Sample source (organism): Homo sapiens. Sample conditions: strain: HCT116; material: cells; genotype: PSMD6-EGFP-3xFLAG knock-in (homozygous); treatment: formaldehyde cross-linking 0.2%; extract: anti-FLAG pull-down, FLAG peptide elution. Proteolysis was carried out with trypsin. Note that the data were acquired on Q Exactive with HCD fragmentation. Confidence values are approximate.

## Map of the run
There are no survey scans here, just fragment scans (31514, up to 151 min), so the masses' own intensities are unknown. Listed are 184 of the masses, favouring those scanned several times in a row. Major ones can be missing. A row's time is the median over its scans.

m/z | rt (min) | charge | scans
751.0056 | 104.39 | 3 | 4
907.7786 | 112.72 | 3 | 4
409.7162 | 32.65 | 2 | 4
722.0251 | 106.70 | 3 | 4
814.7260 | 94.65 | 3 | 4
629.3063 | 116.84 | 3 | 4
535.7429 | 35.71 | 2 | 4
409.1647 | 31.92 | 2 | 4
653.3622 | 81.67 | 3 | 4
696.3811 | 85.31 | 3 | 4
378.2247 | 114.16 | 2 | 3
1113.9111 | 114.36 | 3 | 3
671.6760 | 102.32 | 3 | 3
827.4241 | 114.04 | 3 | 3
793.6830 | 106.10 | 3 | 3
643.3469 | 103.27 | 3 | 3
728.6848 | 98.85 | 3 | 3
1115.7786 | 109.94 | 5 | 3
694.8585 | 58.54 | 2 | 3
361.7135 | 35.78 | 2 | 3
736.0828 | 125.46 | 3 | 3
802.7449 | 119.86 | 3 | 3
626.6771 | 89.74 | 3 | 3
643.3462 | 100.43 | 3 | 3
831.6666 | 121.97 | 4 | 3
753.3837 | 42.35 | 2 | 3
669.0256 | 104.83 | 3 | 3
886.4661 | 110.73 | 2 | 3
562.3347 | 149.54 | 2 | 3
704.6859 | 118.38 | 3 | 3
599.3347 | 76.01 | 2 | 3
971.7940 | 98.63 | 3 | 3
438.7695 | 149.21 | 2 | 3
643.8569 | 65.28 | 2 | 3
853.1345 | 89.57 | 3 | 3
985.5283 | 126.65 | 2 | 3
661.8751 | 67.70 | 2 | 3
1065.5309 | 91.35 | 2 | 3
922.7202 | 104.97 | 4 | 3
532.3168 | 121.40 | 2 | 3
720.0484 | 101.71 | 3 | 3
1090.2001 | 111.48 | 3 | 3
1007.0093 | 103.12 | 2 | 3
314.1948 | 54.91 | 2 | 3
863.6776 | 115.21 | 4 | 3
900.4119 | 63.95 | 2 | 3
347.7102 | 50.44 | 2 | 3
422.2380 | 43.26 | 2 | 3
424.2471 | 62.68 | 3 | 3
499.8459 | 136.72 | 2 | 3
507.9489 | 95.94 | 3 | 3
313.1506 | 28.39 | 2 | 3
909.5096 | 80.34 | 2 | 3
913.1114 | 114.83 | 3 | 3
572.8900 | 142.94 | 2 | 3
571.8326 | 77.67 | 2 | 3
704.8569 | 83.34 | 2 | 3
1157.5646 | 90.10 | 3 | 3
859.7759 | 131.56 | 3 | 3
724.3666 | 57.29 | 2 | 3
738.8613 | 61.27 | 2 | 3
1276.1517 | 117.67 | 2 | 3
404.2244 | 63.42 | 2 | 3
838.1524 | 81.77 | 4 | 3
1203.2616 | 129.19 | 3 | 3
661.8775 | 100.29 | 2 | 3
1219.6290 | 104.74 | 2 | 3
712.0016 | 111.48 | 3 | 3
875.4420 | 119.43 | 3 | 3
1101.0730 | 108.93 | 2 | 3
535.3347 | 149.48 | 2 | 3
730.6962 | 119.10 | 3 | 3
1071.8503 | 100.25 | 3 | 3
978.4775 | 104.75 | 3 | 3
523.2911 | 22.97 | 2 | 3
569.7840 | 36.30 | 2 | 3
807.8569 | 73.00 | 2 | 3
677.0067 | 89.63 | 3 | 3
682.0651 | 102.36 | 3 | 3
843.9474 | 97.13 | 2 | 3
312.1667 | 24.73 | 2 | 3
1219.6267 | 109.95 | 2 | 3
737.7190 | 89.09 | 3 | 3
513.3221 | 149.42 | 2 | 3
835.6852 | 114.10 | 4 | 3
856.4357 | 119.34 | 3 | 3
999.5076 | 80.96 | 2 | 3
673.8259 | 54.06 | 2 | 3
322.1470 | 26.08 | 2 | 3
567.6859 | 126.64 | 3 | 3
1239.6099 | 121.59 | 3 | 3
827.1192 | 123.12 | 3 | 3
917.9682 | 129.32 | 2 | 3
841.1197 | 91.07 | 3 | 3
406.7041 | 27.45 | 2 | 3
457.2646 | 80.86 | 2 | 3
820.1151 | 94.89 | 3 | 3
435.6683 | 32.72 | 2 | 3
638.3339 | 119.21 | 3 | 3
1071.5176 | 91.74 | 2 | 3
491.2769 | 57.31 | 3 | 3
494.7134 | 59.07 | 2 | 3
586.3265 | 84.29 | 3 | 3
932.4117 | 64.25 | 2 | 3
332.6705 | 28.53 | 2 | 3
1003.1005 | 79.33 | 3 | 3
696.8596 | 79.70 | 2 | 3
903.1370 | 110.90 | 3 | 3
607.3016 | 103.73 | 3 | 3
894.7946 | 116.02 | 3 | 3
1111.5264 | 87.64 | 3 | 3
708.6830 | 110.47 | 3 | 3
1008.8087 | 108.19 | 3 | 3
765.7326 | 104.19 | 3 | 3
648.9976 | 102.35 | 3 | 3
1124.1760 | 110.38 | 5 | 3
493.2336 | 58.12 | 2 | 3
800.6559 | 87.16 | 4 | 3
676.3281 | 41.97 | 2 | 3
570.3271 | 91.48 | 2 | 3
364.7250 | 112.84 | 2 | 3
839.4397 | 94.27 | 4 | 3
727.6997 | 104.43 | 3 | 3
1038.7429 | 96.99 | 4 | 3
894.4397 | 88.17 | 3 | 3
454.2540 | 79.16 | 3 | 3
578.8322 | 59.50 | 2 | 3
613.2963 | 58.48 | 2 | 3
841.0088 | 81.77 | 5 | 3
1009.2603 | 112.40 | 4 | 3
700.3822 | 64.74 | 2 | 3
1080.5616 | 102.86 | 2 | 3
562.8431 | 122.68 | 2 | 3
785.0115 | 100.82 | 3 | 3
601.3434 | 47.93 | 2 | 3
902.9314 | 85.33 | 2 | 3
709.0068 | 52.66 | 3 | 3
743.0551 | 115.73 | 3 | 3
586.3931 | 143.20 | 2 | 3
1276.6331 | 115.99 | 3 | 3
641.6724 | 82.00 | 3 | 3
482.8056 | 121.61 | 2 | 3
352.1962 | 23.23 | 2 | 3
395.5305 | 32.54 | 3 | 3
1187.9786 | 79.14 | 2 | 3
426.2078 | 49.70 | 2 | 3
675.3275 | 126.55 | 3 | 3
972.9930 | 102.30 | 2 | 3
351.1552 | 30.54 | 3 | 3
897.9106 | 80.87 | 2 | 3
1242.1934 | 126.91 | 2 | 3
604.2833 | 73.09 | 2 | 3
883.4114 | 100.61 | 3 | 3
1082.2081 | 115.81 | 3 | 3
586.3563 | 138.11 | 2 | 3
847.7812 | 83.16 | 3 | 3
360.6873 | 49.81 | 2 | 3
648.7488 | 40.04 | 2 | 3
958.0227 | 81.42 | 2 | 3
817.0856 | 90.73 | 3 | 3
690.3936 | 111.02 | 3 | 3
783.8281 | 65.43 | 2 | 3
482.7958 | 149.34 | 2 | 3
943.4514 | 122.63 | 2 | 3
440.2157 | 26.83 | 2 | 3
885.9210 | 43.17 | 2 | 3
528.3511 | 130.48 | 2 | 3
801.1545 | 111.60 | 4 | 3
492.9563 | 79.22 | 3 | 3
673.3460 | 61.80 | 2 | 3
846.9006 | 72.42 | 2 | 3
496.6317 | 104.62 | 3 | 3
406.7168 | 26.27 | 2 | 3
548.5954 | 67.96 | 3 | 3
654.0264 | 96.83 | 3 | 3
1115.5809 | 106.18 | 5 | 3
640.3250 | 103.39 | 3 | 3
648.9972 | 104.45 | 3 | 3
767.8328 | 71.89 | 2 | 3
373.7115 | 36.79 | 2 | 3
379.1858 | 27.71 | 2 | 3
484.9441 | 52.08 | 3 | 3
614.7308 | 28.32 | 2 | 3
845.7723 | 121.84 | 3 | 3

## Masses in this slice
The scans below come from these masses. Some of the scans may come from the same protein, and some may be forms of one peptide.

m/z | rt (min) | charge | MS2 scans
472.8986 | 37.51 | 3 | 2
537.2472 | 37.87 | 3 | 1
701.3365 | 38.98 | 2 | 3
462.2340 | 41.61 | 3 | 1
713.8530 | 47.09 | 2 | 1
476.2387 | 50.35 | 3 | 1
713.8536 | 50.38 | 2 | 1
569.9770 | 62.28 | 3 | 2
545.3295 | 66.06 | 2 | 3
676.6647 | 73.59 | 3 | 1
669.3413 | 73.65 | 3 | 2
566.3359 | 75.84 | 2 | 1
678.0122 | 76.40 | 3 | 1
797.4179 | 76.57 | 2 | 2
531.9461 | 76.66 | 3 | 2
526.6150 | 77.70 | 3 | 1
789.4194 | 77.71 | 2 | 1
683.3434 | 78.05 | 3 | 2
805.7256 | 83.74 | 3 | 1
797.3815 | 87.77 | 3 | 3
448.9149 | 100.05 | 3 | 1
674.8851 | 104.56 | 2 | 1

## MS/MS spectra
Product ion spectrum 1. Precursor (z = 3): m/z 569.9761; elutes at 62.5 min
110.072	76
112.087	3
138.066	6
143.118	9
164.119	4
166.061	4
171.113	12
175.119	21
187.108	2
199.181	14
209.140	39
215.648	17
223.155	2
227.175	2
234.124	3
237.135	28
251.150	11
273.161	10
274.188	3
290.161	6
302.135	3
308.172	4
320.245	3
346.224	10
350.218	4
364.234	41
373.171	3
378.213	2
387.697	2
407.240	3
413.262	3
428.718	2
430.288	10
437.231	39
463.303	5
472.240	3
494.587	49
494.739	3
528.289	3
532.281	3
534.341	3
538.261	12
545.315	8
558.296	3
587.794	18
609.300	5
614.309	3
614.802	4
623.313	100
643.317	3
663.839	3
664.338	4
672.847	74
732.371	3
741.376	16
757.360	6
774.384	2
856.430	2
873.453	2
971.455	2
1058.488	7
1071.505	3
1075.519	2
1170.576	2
Fragment matches: 175.119 y1, 430.288 y3, 215.648 y3(2+), 545.315 y4, 273.161 y4(2+), 774.384 y6, 387.697 y6(2+), 873.453 y7, 437.231 y7(2+), 494.739 y8(2+), 1075.519 y9, 538.261 y9(2+), 587.794 y10(2+), 623.313 y11(2+), 672.847 y12(2+), 741.376 y13(2+), 494.587 y13(3+), 532.281 y14(3+), 227.175 b2, 364.234 b3, 463.303 b4, 534.341 b5, 413.262 y3-17, 528.289 y4-17, 643.317 y5-17, 757.360 y6-17, 856.430 y7-17, 428.718 y7-17(2+), 971.455 y8-17, 1058.488 y9-17, 614.309 y11-18(2+), 614.802 y11-17(2+), 663.839 y12-18(2+), 664.338 y12-17(2+), 732.371 y13-18(2+), 346.224 b3-18, 199.181 a2, 143.118 internal VA-28, 171.113 internal VA, 187.108 internal VS, 209.140 internal HV-28, 223.155 internal LH-28, 237.135 internal HV, 251.150 internal LH, 302.135 internal VSD, 308.172 internal HVA, 350.218 internal LHV, 373.171 internal AVSD, 407.240 internal HVAV, 110.072 immonium H, 112.087 immonium R-17
Call: LLHVAVSDVNDDVRR, probability 0.99
Protein: 26S proteasome non-ATPase regulatory subunit 1 (PSMD1, Q99460)

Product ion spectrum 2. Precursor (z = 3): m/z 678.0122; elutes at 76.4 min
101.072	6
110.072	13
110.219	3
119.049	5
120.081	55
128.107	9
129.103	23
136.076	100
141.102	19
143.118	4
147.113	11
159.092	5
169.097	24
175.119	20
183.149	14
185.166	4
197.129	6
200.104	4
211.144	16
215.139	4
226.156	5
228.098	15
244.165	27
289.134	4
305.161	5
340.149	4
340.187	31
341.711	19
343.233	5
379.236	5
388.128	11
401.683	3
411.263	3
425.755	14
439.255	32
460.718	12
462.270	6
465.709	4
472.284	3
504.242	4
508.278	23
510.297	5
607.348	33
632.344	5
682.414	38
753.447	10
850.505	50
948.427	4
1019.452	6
Fragment matches: 147.113 y1, 244.165 y2, 343.233 y3, 682.414 y6, 341.711 y6(2+), 753.447 y7, 850.505 y8, 425.755 y8(2+), 228.098 b2, 388.128 b3, 948.427 b8, 1019.452 b9, 129.103 y1-18, 226.156 y2-18, 465.709 b8-18(2+), 200.104 a2, 141.102 internal PA-28, 169.097 internal PA, 183.149 internal PL-28, 197.129 internal VP, 211.144 internal PL, 289.134 internal C(+57.02)K, 340.187 internal PLE, 379.236 internal PAPL, 439.255 internal PLEV, 504.242 internal PSTFA, 508.278 internal PAPLE, 607.348 internal PAPLEV, 120.081 immonium F, 136.076 immonium Y
Call: (+26.02)-SNC(+57.02)KPSTFAYPAPLEVPK, probability 0.85
Protein: 26S proteasome non-ATPase regulatory subunit 1 (PSMD1, Q99460)

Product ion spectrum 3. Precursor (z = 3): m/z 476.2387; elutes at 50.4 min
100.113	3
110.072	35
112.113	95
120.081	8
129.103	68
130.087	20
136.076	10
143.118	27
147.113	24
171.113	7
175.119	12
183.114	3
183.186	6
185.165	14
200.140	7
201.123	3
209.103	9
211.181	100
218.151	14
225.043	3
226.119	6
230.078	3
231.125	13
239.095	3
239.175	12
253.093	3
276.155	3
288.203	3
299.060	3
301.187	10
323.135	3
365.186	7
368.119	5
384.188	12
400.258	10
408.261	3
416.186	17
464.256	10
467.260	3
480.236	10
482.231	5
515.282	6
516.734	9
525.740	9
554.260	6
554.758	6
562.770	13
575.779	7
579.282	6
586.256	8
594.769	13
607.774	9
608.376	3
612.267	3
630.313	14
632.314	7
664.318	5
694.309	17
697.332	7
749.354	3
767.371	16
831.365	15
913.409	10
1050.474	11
Fragment matches: 147.113 y1, 218.151 y2, 365.186 y3, 464.256 y4, 579.282 y5, 694.309 y6, 831.365 y7, 416.186 y7(2+), 480.236 y8(2+), 594.769 y10(2+), 239.175 b2, 482.231 b8(2+), 129.103 y1-18, 130.087 y1-17, 200.140 y2-18, 201.123 y2-17, 301.187 y3-64, 400.258 y4-64, 515.282 y5-64, 630.313 y6-64, 767.371 y7-64, 384.188 y7-64(2+), 562.770 y10-64(2+), 586.256 y10-17(2+), 211.181 a2, 368.119 internal HDD, 110.072 immonium H
Call: (+26.02)-VINDKHDDVM(+15.99)AK, probability 0.75
Protein: 26S proteasome non-ATPase regulatory subunit 1 (PSMD1, Q99460), if the peptide is right

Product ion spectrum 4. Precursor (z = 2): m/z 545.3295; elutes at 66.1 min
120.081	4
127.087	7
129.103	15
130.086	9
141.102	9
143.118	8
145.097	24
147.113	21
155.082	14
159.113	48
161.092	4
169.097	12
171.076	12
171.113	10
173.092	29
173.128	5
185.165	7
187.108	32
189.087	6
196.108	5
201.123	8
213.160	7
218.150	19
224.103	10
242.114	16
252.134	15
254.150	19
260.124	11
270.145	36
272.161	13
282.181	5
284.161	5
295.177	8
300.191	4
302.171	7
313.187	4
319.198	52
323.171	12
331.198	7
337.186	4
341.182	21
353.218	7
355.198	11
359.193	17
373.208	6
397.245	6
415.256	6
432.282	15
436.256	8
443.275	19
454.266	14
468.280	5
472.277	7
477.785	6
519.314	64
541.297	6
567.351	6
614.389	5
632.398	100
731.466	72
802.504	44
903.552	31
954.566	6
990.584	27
Fragment matches: 147.113 y1, 218.150 y2, 319.198 y3, 432.282 y4, 519.314 y5, 632.398 y6, 731.466 y7, 802.504 y8, 903.552 y9, 990.584 y10, 187.108 b2, 359.193 b4, 129.103 y1-18, 130.086 y1-17, 201.123 y2-17, 302.171 y3-17, 415.256 y4-17, 614.389 y6-18, 443.275 y9-18(2+), 169.097 b2-18, 270.145 b3-18, 341.182 b4-18, 159.113 a2, 331.198 a4, 143.118 internal AV-28, 145.097 internal TA-28, 155.082 internal TA-18, 161.092 internal ST-28, 171.076 internal ST-18, 171.113 internal AV, 173.092 internal TA, 185.165 internal VL-28, 189.087 internal ST, 213.160 internal VL, 242.114 internal STA-18, 254.150 internal TAV-18, 260.124 internal STA, 272.161 internal TAV, 282.181 internal VLS-18, 300.191 internal VLS, 373.208 internal SITA
Call: VSTAVLSITAK, probability 0.99
Protein: 26S proteasome non-ATPase regulatory subunit 1 (PSMD1, Q99460)

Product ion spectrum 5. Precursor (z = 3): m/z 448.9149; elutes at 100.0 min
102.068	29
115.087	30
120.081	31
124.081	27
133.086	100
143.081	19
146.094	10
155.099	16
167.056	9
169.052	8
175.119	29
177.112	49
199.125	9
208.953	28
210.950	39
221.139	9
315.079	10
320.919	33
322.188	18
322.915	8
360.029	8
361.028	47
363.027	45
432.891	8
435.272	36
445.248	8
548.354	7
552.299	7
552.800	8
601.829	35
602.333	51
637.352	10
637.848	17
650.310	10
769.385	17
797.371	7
Fragment matches: 175.119 y1, 322.188 y2, 435.272 y3, 548.354 y4, 552.299 y9(2+), 601.829 y10(2+), 637.352 y11(2+), 143.081 b2, 650.310 b7, 797.371 b8, 115.087 a2, 769.385 a8, 120.081 immonium F, 552.800 y9(2+)+i, 602.333 y10(2+)+i
Call: AAVESLGFILFR + a sodium ion in place of a proton (+21.982 Da) (site open), probability 0.90
Protein: 26S proteasome non-ATPase regulatory subunit 1 (PSMD1, Q99460)

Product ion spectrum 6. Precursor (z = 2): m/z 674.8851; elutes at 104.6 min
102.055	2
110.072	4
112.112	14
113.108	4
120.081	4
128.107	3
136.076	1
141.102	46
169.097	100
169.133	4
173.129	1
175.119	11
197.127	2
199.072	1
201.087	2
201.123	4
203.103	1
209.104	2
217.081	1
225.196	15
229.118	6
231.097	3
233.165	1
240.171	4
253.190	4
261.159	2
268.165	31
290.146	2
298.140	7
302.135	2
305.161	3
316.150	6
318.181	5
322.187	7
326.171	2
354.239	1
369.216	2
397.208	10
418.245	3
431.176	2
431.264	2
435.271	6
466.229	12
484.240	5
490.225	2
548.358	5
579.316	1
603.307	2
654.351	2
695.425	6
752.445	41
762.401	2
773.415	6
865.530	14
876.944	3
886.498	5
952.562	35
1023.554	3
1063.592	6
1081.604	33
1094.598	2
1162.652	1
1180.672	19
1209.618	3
Against scan 5, the neutral mass is about 4.03 Da heavier. Recurring here: that scan's y1, y2, y3 and y4. Moved by the same mass: that scan's b7 to 654.351.
Fragment matches: 175.119 y1, 322.187 y2, 435.271 y3, 548.358 y4, 695.425 y5, 752.445 y6, 865.530 y7, 952.562 y8, 1081.604 y9, 1180.672 y10, 169.097 b2, 268.165 b3, 397.208 b4, 484.240 b5, 654.351 b7, 305.161 y2-17, 418.245 y3-17, 1063.592 y9-18, 1162.652 y10-18, 466.229 b5-18, 579.316 b6-18, 141.102 a2, 240.171 a3, 369.216 a4, 173.129 internal SL-28, 199.072 internal ES-18, 201.123 internal SL, 217.081 internal ES, 229.118 internal VE, 233.165 internal FI-28, 261.159 internal FI, 298.140 internal VES-18, 316.150 internal VES, 318.181 internal LGF, 431.264 internal LGFI, 102.055 immonium E, 120.081 immonium F
Call: (+26.02)-AAVESLGFILFR, probability 0.85
Protein: 26S proteasome non-ATPase regulatory subunit 1 (PSMD1, Q99460)

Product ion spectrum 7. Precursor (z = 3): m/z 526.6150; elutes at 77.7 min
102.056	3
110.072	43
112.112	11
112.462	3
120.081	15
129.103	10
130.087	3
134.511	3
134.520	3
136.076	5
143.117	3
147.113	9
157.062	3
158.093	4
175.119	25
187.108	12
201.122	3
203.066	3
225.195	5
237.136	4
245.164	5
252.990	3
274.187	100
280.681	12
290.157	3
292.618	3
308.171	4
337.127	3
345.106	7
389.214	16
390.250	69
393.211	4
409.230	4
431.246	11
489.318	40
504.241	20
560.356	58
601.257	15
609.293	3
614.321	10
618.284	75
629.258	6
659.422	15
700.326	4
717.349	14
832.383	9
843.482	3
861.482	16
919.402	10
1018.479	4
Fragment matches: 175.119 y1, 274.187 y2, 389.214 y3, 504.241 y4, 618.284 y5, 717.349 y6, 832.383 y7, 1018.479 y9, 390.250 b3, 489.318 b4, 245.164 b4(2+), 560.356 b5, 280.681 b5(2+), 659.422 b6, 861.482 b8, 431.246 b8(2+), 158.093 y1-17, 601.257 y5-17, 700.326 y6-17, 112.112 a1, 225.195 a2, 187.108 internal VS, 203.066 internal SD, 237.136 internal HV, 308.171 internal HVA, 345.106 internal NDD, 110.072 immonium H
Call: (+26.02)-LLHVAVSDVNDDVR, probability 0.90
Protein: 26S proteasome non-ATPase regulatory subunit 1 (PSMD1, Q99460)

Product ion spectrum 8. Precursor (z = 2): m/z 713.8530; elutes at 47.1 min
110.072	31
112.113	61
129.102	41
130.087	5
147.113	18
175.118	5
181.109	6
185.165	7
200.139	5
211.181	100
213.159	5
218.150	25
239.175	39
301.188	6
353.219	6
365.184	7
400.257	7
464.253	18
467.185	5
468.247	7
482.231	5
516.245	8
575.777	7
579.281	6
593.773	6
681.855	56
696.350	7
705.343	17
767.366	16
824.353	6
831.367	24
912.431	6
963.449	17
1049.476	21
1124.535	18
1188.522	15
Fragment matches: 147.113 y1, 218.150 y2, 365.184 y3, 464.253 y4, 579.281 y5, 831.367 y7, 1188.522 y10, 239.175 b2, 353.219 b3, 468.247 b4, 963.449 b8, 482.231 b8(2+), 129.102 y1-18, 130.087 y1-17, 200.139 y2-18, 301.188 y3-64, 400.257 y4-64, 767.366 y7-64, 1124.535 y10-64, 211.181 a2, 681.855 precursor-64(2+), 705.343 precursor-17(2+), 110.072 immonium H
Call: (+26.02)-VINDKHDDVM(+15.99)AK, probability 0.85
Protein: 26S proteasome non-ATPase regulatory subunit 1 (PSMD1, Q99460)

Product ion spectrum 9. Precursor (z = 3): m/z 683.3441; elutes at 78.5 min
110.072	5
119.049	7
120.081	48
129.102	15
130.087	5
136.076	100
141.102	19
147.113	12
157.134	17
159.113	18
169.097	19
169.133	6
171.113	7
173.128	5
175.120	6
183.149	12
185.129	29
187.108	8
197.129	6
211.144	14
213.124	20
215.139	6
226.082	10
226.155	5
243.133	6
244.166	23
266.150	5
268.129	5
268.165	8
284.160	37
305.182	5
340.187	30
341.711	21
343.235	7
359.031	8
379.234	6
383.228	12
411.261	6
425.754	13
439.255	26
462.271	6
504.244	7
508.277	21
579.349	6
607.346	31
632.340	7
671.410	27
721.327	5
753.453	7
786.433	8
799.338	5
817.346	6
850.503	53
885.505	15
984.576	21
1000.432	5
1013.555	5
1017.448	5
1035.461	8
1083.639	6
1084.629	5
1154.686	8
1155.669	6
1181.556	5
Fragment matches: 147.113 y1, 244.166 y2, 343.235 y3, 341.711 y6(2+), 753.453 y7, 850.503 y8, 425.754 y8(2+), 1013.555 y9, 817.346 b7, 1035.461 b9, 129.102 y1-18, 130.087 y1-17, 226.155 y2-18, 226.082 b2-18, 799.338 b7-18, 1017.448 b9-18, 141.102 internal PA-28, 169.097 internal PA, 169.133 internal VP-28, 183.149 internal PL-28, 197.129 internal VP, 211.144 internal PL, 215.139 internal LE-28, 243.133 internal LE, 266.150 internal PAP, 340.187 internal PLE, 379.234 internal PAPL, 439.255 internal PLEV, 504.244 internal PSTFA, 508.277 internal PAPLE, 607.346 internal PAPLEV, 120.081 immonium F, 136.076 immonium Y
Call: (+42.01)-SNC(+57.02)KPSTFAYPAPLEVPK, probability 0.40
Protein: 26S proteasome non-ATPase regulatory subunit 1 (PSMD1, Q99460), if the peptide is right

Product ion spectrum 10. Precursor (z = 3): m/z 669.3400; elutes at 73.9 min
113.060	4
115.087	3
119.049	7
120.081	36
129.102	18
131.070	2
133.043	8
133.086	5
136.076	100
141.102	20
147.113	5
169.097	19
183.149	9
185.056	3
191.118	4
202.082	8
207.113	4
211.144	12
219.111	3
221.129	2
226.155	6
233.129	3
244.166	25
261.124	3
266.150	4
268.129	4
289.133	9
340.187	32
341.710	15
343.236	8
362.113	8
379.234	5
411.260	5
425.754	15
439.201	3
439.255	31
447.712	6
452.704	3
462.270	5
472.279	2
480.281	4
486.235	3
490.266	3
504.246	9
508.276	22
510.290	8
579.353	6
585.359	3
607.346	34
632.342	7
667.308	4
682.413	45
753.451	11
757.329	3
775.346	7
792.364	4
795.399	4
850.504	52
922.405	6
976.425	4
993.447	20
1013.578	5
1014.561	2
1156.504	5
Against scan 2, this peptide measures about 26.02 Da lighter. Recurring here: scan 2's y1, y2, y3, y6, y6(2+), y7, y8 and y8(2+). Shifted by that mass: scan 2's b2 to 202.082, b3 to 362.113, b8 to 922.405, b9 to 993.447.
Fragment matches: 147.113 y1, 244.166 y2, 343.236 y3, 472.279 y4, 585.359 y5, 682.413 y6, 341.710 y6(2+), 753.451 y7, 850.504 y8, 425.754 y8(2+), 202.082 b2, 362.113 b3, 775.346 b7, 922.405 b8, 993.447 b9, 1156.504 b10, 129.102 y1-18, 226.155 y2-18, 185.056 b2-17, 757.329 b7-18, 452.704 b8-18(2+), 976.425 b9-17, 141.102 internal PA-28, 169.097 internal PA, 183.149 internal PL-28, 191.118 internal FA-28, 211.144 internal PL, 219.111 internal FA, 233.129 internal YP-28, 261.124 internal YP, 266.150 internal PAP, 289.133 internal C(+57.02)K, 340.187 internal PLE, 379.234 internal PAPL, 439.255 internal PLEV, 504.246 internal PSTFA, 508.276 internal PAPLE, 607.346 internal PAPLEV, 667.308 internal PSTFAY, 120.081 immonium F, 133.043 immonium C(cam), 136.076 immonium Y
Call: SNC(+57.02)KPSTFAYPAPLEVPK, probability 0.99
Protein: 26S proteasome non-ATPase regulatory subunit 1 (PSMD1, Q99460)

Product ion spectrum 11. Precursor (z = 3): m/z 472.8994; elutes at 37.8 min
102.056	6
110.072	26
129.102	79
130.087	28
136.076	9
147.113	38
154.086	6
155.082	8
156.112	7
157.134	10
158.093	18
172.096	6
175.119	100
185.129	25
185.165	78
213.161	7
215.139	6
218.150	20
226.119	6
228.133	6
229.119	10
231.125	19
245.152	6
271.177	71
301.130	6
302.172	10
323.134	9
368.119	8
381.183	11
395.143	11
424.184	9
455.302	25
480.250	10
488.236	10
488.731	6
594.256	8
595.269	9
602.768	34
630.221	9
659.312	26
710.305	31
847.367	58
Fragment matches: 147.113 y1, 218.150 y2, 381.183 y3, 480.250 y4, 595.269 y5, 710.305 y6, 847.367 y7, 424.184 y7(2+), 488.236 y8(2+), 602.768 y10(2+), 659.312 y11(2+), 213.161 b2, 129.102 y1-18, 130.087 y1-17, 594.256 y10-17(2+), 185.165 a2, 228.133 internal IN, 368.119 internal HDD, 110.072 immonium H
Call: VINDKHDDVM(+31.99)AK, probability 0.90
Protein: 26S proteasome non-ATPase regulatory subunit 1 (PSMD1, Q99460)

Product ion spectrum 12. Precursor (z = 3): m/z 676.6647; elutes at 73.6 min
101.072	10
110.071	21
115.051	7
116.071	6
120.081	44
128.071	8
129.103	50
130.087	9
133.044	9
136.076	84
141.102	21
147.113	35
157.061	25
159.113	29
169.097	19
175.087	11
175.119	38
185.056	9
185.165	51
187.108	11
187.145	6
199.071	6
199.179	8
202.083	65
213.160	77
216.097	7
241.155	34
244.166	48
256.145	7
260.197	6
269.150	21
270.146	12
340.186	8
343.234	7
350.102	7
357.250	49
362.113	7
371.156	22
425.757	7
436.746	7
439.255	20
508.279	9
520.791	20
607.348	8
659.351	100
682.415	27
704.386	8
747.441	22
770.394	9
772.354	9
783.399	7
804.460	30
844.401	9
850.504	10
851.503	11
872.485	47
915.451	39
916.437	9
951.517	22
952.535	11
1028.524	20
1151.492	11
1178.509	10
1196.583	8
Fragment matches: 147.113 y1, 244.166 y2, 343.234 y3, 607.348 y5, 872.485 y8, 436.746 y8(2+), 202.083 b2, 362.113 b3, 129.103 y1-18, 130.087 y1-17, 185.056 b2-17, 120.081 immonium F, 133.044 immonium C(cam), 136.076 immonium Y
Call: SNC(+57.02)KPSTFAYPAPLEVPK with a sodium ion in place of a proton (+21.982 Da); the site is not settled, probability 0.40
Protein: 26S proteasome non-ATPase regulatory subunit 1 (PSMD1, Q99460), if the peptide is right

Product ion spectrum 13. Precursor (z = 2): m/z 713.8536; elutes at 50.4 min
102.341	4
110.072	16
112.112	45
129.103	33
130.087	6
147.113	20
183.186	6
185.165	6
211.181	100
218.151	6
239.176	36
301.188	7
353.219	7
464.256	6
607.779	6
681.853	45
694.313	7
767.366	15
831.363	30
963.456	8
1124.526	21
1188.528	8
The same precursor as scan 8, but 3 min later. Shared peaks include that scan's b2, b3, b8, y1, y2, y4, y7 and y10.
Fragment matches: 147.113 y1, 218.151 y2, 464.256 y4, 694.313 y6, 831.363 y7, 1188.528 y10, 239.176 b2, 353.219 b3, 963.456 b8, 129.103 y1-18, 130.087 y1-17, 301.188 y3-64, 767.366 y7-64, 211.181 a2, 681.853 precursor-64(2+), 110.072 immonium H
Call: (+26.02)-VINDKHDDVM(+15.99)AK, probability 0.85
Protein: 26S proteasome non-ATPase regulatory subunit 1 (PSMD1, Q99460)

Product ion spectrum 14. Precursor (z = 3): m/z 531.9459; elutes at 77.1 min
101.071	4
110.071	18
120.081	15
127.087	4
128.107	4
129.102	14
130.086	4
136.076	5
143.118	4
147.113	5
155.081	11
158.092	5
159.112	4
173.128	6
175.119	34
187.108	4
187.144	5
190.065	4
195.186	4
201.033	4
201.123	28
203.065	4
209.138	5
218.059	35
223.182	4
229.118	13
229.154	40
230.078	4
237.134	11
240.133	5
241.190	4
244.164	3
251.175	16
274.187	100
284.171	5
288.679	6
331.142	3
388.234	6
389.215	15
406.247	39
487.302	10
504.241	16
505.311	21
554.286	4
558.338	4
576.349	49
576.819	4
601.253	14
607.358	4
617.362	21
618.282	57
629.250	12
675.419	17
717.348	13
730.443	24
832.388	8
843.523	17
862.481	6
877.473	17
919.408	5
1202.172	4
Relative to scan 7, this peptide measures about 15.99 Da heavier. Shared peaks include scan 7's y1, y2, y3, y4, y5, y6 and y7. Shifted by that mass, divided by the ion's charge: that scan's b3 to 406.247, b4 to 505.311, b5 to 576.349, b5(2+) to 288.679, b6 to 675.419.
Fragment matches: 175.119 y1, 274.187 y2, 389.215 y3, 504.241 y4, 618.282 y5, 717.348 y6, 832.388 y7, 919.408 y8, 406.247 b3, 505.311 b4, 576.349 b5, 288.679 b5(2+), 675.419 b6, 877.473 b8, 158.092 y1-17, 601.253 y5-17, 251.175 b2-18, 388.234 b3-18, 487.302 b4-18, 558.338 b5-18, 128.107 a1, 241.190 a2, 159.112 internal VS-28, 187.108 internal VS, 203.065 internal SD, 209.138 internal HV-28, 230.078 internal ND, 237.134 internal HV, 110.071 immonium H
Call: (+42.01)-LLHVAVSDVNDDVR, probability 0.85
Protein: 26S proteasome non-ATPase regulatory subunit 1 (PSMD1, Q99460)

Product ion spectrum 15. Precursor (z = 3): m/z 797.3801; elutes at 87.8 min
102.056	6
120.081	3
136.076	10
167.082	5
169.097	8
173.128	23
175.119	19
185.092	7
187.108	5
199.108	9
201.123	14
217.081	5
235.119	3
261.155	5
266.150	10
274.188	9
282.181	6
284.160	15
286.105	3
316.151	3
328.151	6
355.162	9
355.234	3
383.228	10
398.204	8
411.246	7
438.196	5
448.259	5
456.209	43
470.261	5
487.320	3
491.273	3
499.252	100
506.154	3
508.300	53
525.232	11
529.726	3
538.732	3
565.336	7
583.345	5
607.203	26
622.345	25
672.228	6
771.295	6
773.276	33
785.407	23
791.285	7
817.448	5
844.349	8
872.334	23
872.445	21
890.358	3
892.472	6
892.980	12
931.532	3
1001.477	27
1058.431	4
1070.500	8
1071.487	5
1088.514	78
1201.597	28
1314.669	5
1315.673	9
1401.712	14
Fragment matches: 175.119 y1, 274.188 y2, 411.246 y3, 508.300 y4, 622.345 y5, 785.407 y6, 872.445 y7, 1001.477 y8, 1088.514 y9, 1201.597 y10, 1314.669 y11, 1401.712 y12, 892.472 y16(2+), 199.108 b2, 328.151 b3, 456.209 b4, 607.203 b5, 791.285 b7, 890.358 b8, 491.273 y4-17, 1070.500 y9-18, 1071.487 y9-17, 438.196 b4-18, 773.276 b7-18, 167.082 internal PS-18, 169.097 internal SV-18, 173.128 internal SL-28, 185.092 internal PS, 187.108 internal SV, 201.123 internal SL, 217.081 internal SE, 235.119 internal PH, 266.150 internal PSV-18, 284.160 internal PSV, 355.162 internal PEQ, 383.228 internal PSVV, 470.261 internal PSVVS, 506.154 internal PEQC(+47.98), 583.345 internal PSVVSL, 102.056 immonium E, 136.076 immonium Y, 892.980 y16(2+)+i
Call: TPEQC(+47.98)PSVVSLLSESYNPHVR, probability 0.90
Protein: 26S proteasome non-ATPase regulatory subunit 1 (PSMD1, Q99460)

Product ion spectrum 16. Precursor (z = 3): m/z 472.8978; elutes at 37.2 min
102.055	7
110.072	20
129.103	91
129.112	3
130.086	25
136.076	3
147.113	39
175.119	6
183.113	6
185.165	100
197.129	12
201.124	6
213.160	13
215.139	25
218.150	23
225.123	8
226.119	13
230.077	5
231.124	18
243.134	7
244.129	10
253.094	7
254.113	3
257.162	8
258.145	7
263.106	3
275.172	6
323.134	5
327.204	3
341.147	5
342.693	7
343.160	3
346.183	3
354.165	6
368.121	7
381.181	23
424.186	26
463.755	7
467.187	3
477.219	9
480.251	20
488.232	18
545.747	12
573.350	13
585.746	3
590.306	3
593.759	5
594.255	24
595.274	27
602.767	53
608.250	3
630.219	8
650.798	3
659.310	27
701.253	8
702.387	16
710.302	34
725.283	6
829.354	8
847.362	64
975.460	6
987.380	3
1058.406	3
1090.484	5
The same precursor as scan 11. The peaks in common include scan 11's y4, y5, y6, y7, y7(2+), y8(2+), y10(2+) and y11(2+).
Fragment matches: 147.113 y1, 218.150 y2, 381.181 y3, 480.251 y4, 595.274 y5, 710.302 y6, 847.362 y7, 424.186 y7(2+), 975.460 y8, 488.232 y8(2+), 1090.484 y9, 545.747 y9(2+), 602.767 y10(2+), 659.310 y11(2+), 213.160 b2, 327.204 b3, 129.103 y1-18, 130.086 y1-17, 201.124 y2-17, 829.354 y7-18, 593.759 y10-18(2+), 594.255 y10-17(2+), 650.798 y11-17(2+), 185.165 a2, 230.077 internal ND, 244.129 internal DK, 253.094 internal HD, 263.106 internal VM(+31.99), 343.160 internal IND, 368.121 internal HDD, 467.187 internal HDDV, 110.072 immonium H
Call: VINDKHDDVM(+31.99)AK, probability 0.90
Protein: 26S proteasome non-ATPase regulatory subunit 1 (PSMD1, Q99460)

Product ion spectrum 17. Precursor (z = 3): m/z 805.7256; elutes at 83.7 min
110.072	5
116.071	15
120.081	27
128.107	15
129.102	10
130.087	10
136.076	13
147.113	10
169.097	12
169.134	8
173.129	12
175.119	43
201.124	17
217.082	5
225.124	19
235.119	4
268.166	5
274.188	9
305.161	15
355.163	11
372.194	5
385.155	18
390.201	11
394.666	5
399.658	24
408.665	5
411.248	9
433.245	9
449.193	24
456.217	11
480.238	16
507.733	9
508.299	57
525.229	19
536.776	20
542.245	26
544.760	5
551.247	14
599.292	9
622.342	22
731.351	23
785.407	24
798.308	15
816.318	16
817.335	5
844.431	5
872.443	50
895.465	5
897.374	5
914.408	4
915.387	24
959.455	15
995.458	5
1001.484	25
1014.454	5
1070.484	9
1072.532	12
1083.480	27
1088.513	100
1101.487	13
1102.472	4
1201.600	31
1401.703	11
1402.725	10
Compared with scan 15, the neutral mass is about 25.04 Da heavier. Shared peaks include scan 15's y4, y5, y6, y7, y8, y9, y10 and y12. Moved by the same mass: scan 15's b7 to 816.318, b8 to 915.387.
Fragment matches: 175.119 y1, 274.188 y2, 411.248 y3, 508.299 y4, 622.342 y5, 785.407 y6, 872.443 y7, 1001.484 y8, 1088.513 y9, 544.760 y9(2+), 1201.600 y10, 1401.703 y12, 816.318 b7, 915.387 b8, 1014.454 b9, 1101.487 b10, 798.308 b7-18, 897.374 b8-18, 1083.480 b10-18, 173.129 internal SL-28, 201.124 internal SL, 217.082 internal SE, 235.119 internal PH, 355.163 internal PEQ, 110.072 immonium H, 136.076 immonium Y
Call: TPEQC(+57.02)P(+15.99)SVVSLLSESYNPHVR, probability 0.55; or TP(+15.99)EQC(+57.02)PSVVSLLSESYNPHVR, probability 0.15
The peaks do not settle the modification site.
Protein: 26S proteasome non-ATPase regulatory subunit 1 (PSMD1, Q99460), if the peptide is right

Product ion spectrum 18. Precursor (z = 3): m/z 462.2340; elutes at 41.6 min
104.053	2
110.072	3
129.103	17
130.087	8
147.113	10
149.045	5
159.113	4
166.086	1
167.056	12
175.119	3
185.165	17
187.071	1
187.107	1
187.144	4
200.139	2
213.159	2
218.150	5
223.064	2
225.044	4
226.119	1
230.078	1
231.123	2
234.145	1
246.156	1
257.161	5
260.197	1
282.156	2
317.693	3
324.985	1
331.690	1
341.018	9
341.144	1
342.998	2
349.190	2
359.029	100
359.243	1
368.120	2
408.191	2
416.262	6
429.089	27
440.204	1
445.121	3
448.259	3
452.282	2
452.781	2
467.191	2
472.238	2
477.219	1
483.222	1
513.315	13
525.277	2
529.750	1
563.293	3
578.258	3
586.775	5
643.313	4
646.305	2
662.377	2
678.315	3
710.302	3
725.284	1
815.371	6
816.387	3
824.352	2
Compared with scan 16, the neutral mass is about 31.99 Da lighter. Shared peaks include scan 16's b2, y1 and y2. Shifted by that mass: that scan's y3 to 349.190, y4 to 448.259, y5 to 563.293, y6 to 678.315, y7 to 815.371.
Fragment matches: 147.113 y1, 218.150 y2, 349.190 y3, 448.259 y4, 563.293 y5, 678.315 y6, 815.371 y7, 408.191 y7(2+), 472.238 y8(2+), 529.750 y9(2+), 586.775 y10(2+), 643.313 y11(2+), 213.159 b2, 129.103 y1-18, 130.087 y1-17, 200.139 y2-18, 578.258 y10-17(2+), 185.165 a2, 368.120 internal HDD, 467.191 internal HDDV, 104.053 immonium M, 110.072 immonium H
Call: VINDKHDDVMAK, probability 0.99
Protein: 26S proteasome non-ATPase regulatory subunit 1 (PSMD1, Q99460)

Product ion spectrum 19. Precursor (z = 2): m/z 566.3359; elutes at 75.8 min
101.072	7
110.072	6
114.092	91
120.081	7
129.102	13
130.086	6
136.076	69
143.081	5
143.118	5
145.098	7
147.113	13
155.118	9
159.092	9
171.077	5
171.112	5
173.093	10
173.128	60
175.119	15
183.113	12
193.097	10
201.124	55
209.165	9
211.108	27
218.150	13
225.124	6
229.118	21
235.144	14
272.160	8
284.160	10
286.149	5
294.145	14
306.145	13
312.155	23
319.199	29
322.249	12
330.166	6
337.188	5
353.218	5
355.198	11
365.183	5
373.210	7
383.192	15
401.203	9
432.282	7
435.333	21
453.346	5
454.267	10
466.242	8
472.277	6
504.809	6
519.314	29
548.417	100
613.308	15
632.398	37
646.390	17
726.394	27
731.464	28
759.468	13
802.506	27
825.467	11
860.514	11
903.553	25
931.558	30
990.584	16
Against scan 4, this peptide measures about 42.01 Da heavier. Recurring here: scan 4's y3, y4, y5, y6, y7, y8, y9 and y10. Shifted by that mass: that scan's b2 to 229.118, b4 to 401.203.
Fragment matches: 147.113 y1, 218.150 y2, 319.199 y3, 432.282 y4, 519.314 y5, 632.398 y6, 731.464 y7, 802.506 y8, 903.553 y9, 990.584 y10, 229.118 b2, 330.166 b3, 401.203 b4, 129.102 y1-18, 130.086 y1-17, 211.108 b2-18, 312.155 b3-18, 383.192 b4-18, 114.092 a1, 201.124 a2, 373.210 a4, 143.118 internal AV-28, 145.098 internal TA-28, 171.112 internal AV, 173.093 internal TA, 272.160 internal TAV
Call: (+42.01)-VSTAVLSITAK, probability 0.85
Protein: 26S proteasome non-ATPase regulatory subunit 1 (PSMD1, Q99460)

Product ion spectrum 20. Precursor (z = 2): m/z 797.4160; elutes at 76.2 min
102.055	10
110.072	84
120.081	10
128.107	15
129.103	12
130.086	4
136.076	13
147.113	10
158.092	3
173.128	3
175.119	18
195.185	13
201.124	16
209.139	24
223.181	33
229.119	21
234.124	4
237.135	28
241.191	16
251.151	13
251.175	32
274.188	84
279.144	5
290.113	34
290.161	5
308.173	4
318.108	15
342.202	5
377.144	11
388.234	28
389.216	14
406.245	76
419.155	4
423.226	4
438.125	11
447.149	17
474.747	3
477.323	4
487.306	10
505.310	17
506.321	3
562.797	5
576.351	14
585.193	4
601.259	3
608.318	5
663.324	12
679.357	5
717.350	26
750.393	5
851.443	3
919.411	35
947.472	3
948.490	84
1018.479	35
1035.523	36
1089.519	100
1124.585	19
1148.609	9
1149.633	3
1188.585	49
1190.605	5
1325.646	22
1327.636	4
Same neutral mass as scan 14, at another charge. Shared peaks include scan 14's b3, b4, b5, y1, y2, y3, y6 and y8.
Fragment matches: 175.119 y1, 274.188 y2, 389.216 y3, 717.350 y6, 919.411 y8, 1018.479 y9, 1089.519 y10, 1188.585 y11, 1325.646 y12, 663.324 y12(2+), 406.245 b3, 505.310 b4, 576.351 b5, 158.092 y1-17, 601.259 y5-17, 251.175 b2-18, 388.234 b3-18, 487.306 b4-18, 128.107 a1, 241.191 a2, 209.139 internal HV-28, 237.135 internal HV, 251.151 internal LH, 308.173 internal HVA, 110.072 immonium H
Call: (+42.01)-LLHVAVSDVNDDVR, probability 0.70
Protein: 26S proteasome non-ATPase regulatory subunit 1 (PSMD1, Q99460), if the peptide is right

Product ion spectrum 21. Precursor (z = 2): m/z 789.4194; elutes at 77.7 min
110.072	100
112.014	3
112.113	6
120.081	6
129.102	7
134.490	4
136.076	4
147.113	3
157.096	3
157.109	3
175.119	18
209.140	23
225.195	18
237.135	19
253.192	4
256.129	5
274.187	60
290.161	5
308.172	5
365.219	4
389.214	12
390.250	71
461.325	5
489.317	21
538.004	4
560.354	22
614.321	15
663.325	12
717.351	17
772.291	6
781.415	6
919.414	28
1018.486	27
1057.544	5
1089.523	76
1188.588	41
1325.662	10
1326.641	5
Same neutral mass as scan 7, at another charge and at about the same time. Shared peaks include scan 7's b3, b4, b5, y1, y2, y3, y6 and y9.
Fragment matches: 175.119 y1, 274.187 y2, 389.214 y3, 717.351 y6, 919.414 y8, 1018.486 y9, 1089.523 y10, 1188.588 y11, 1325.662 y12, 663.325 y12(2+), 253.192 b2, 390.250 b3, 489.317 b4, 560.354 b5, 157.109 y1-18, 112.113 a1, 225.195 a2, 461.325 a4, 209.140 internal HV-28, 237.135 internal HV, 308.172 internal HVA, 110.072 immonium H
Call: (+26.02)-LLHVAVSDVNDDVR, probability 0.90
Protein: 26S proteasome non-ATPase regulatory subunit 1 (PSMD1, Q99460)

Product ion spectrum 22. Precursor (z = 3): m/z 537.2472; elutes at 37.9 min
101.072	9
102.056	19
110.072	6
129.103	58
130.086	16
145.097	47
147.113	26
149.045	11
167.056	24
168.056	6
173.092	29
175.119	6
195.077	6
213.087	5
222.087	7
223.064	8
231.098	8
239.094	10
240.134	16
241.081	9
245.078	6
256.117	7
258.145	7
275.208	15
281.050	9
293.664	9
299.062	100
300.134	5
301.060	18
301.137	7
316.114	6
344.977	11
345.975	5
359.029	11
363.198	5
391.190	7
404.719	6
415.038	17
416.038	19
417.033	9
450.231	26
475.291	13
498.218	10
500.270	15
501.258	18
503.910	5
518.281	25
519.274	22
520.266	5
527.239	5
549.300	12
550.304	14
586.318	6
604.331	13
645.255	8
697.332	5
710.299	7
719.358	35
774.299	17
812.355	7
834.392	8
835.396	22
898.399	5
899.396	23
Fragment matches: 147.113 y1, 275.208 y2, 475.291 y4, 604.331 y5, 719.358 y6, 129.103 y1-18, 130.086 y1-17, 586.318 y5-18, 293.664 y5-18(2+), 241.081 b2-18, 498.218 b4-18, 645.255 b5-18, 774.299 b6-18, 102.056 a1, 231.098 a2, 316.114 internal DEA
Call: EEEKM(+15.99)EVDEAEKK, probability 0.90
Protein: 26S proteasome non-ATPase regulatory subunit 1 (PSMD1, Q99460)
Another precursor seems to contribute: TASDM(+15.99)VSTSR [z=2] - 173.092 b2, 175.119 y1, 363.198 y3, 450.231 y4, 549.300 y5, 898.399 y8

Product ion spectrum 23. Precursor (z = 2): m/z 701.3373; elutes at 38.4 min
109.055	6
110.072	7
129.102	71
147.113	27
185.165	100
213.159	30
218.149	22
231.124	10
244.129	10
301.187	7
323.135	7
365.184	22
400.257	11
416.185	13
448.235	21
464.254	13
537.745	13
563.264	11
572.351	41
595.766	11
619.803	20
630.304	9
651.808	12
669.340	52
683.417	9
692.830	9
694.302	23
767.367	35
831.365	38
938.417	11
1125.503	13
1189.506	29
Relative to scan 18, this peptide measures about 16.98 Da heavier. The peaks in common include that scan's b2, y1 and y2. Moved by the same mass, divided by the ion's charge: that scan's y11(2+) to 651.808.
Fragment matches: 147.113 y1, 218.149 y2, 365.184 y3, 464.254 y4, 694.302 y6, 831.365 y7, 416.185 y7(2+), 537.745 y9(2+), 1189.506 y10, 651.808 y11(2+), 213.159 b2, 938.417 b8, 129.102 y1-18, 301.187 y3-64, 400.257 y4-64, 630.304 y6-64, 767.367 y7-64, 619.803 y11-64(2+), 185.165 a2, 669.340 precursor-64(2+), 692.830 precursor-17(2+), 244.129 internal DK, 110.072 immonium H
Call: VIN(+0.98)DKHDDVM(+15.99)AK, probability 0.99
Protein: 26S proteasome non-ATPase regulatory subunit 1 (PSMD1, Q99460)

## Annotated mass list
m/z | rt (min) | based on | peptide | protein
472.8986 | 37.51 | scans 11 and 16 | VINDKHDDVM(+31.99)AK | PSMD1
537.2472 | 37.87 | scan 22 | EEEKM(+15.99)EVDEAEKK | PSMD1
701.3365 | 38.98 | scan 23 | VIN(+0.98)DKHDDVM(+15.99)AK | PSMD1
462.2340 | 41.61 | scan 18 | VINDKHDDVMAK | PSMD1
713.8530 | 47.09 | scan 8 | (+26.02)-VINDKHDDVM(+15.99)AK | PSMD1
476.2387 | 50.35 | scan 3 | (+26.02)-VINDKHDDVM(+15.99)AK (uncertain) | PSMD1, if the peptide is right
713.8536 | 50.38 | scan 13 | (+26.02)-VINDKHDDVM(+15.99)AK | PSMD1
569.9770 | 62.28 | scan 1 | LLHVAVSDVNDDVRR | PSMD1
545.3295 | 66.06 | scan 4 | VSTAVLSITAK | PSMD1
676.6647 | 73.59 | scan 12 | SNC(+57.02)KPSTFAYPAPLEVPK + a sodium ion in place of a proton (+21.982 Da) (site open) (only a guess) | PSMD1, if the peptide is right
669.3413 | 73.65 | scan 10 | SNC(+57.02)KPSTFAYPAPLEVPK | PSMD1
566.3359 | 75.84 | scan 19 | (+42.01)-VSTAVLSITAK | PSMD1
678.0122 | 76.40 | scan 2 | (+26.02)-SNC(+57.02)KPSTFAYPAPLEVPK | PSMD1
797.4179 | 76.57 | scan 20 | (+42.01)-LLHVAVSDVNDDVR (uncertain) | PSMD1, if the peptide is right
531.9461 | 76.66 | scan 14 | (+42.01)-LLHVAVSDVNDDVR | PSMD1
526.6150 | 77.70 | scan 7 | (+26.02)-LLHVAVSDVNDDVR | PSMD1
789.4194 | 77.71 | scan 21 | (+26.02)-LLHVAVSDVNDDVR | PSMD1
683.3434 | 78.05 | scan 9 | (+42.01)-SNC(+57.02)KPSTFAYPAPLEVPK (only a guess) | PSMD1, if the peptide is right
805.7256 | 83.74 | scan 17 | TPEQC(+57.02)P(+15.99)SVVSLLSESYNPHVR (uncertain) | PSMD1, if the peptide is right
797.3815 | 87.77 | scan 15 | TPEQC(+47.98)PSVVSLLSESYNPHVR | PSMD1
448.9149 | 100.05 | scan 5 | AAVESLGFILFR with a sodium ion in place of a proton (+21.982 Da) (unlocalised) | PSMD1
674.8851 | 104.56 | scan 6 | (+26.02)-AAVESLGFILFR | PSMD1

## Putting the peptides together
- Scans 1, 2, 4, 5, 6, 7, 8, 10, 11, 13, 14, 15, 16, 18, 19, 21, 22 and 23: 8 peptides of 26S proteasome non-ATPase regulatory subunit 1 (PSMD1, Q99460). These scans cover residues 602-649, 716-727, 804-821, 828-838 and 850-862 of its 953 residues. Scans 3, 9, 12, 17 and 20 may belong here too.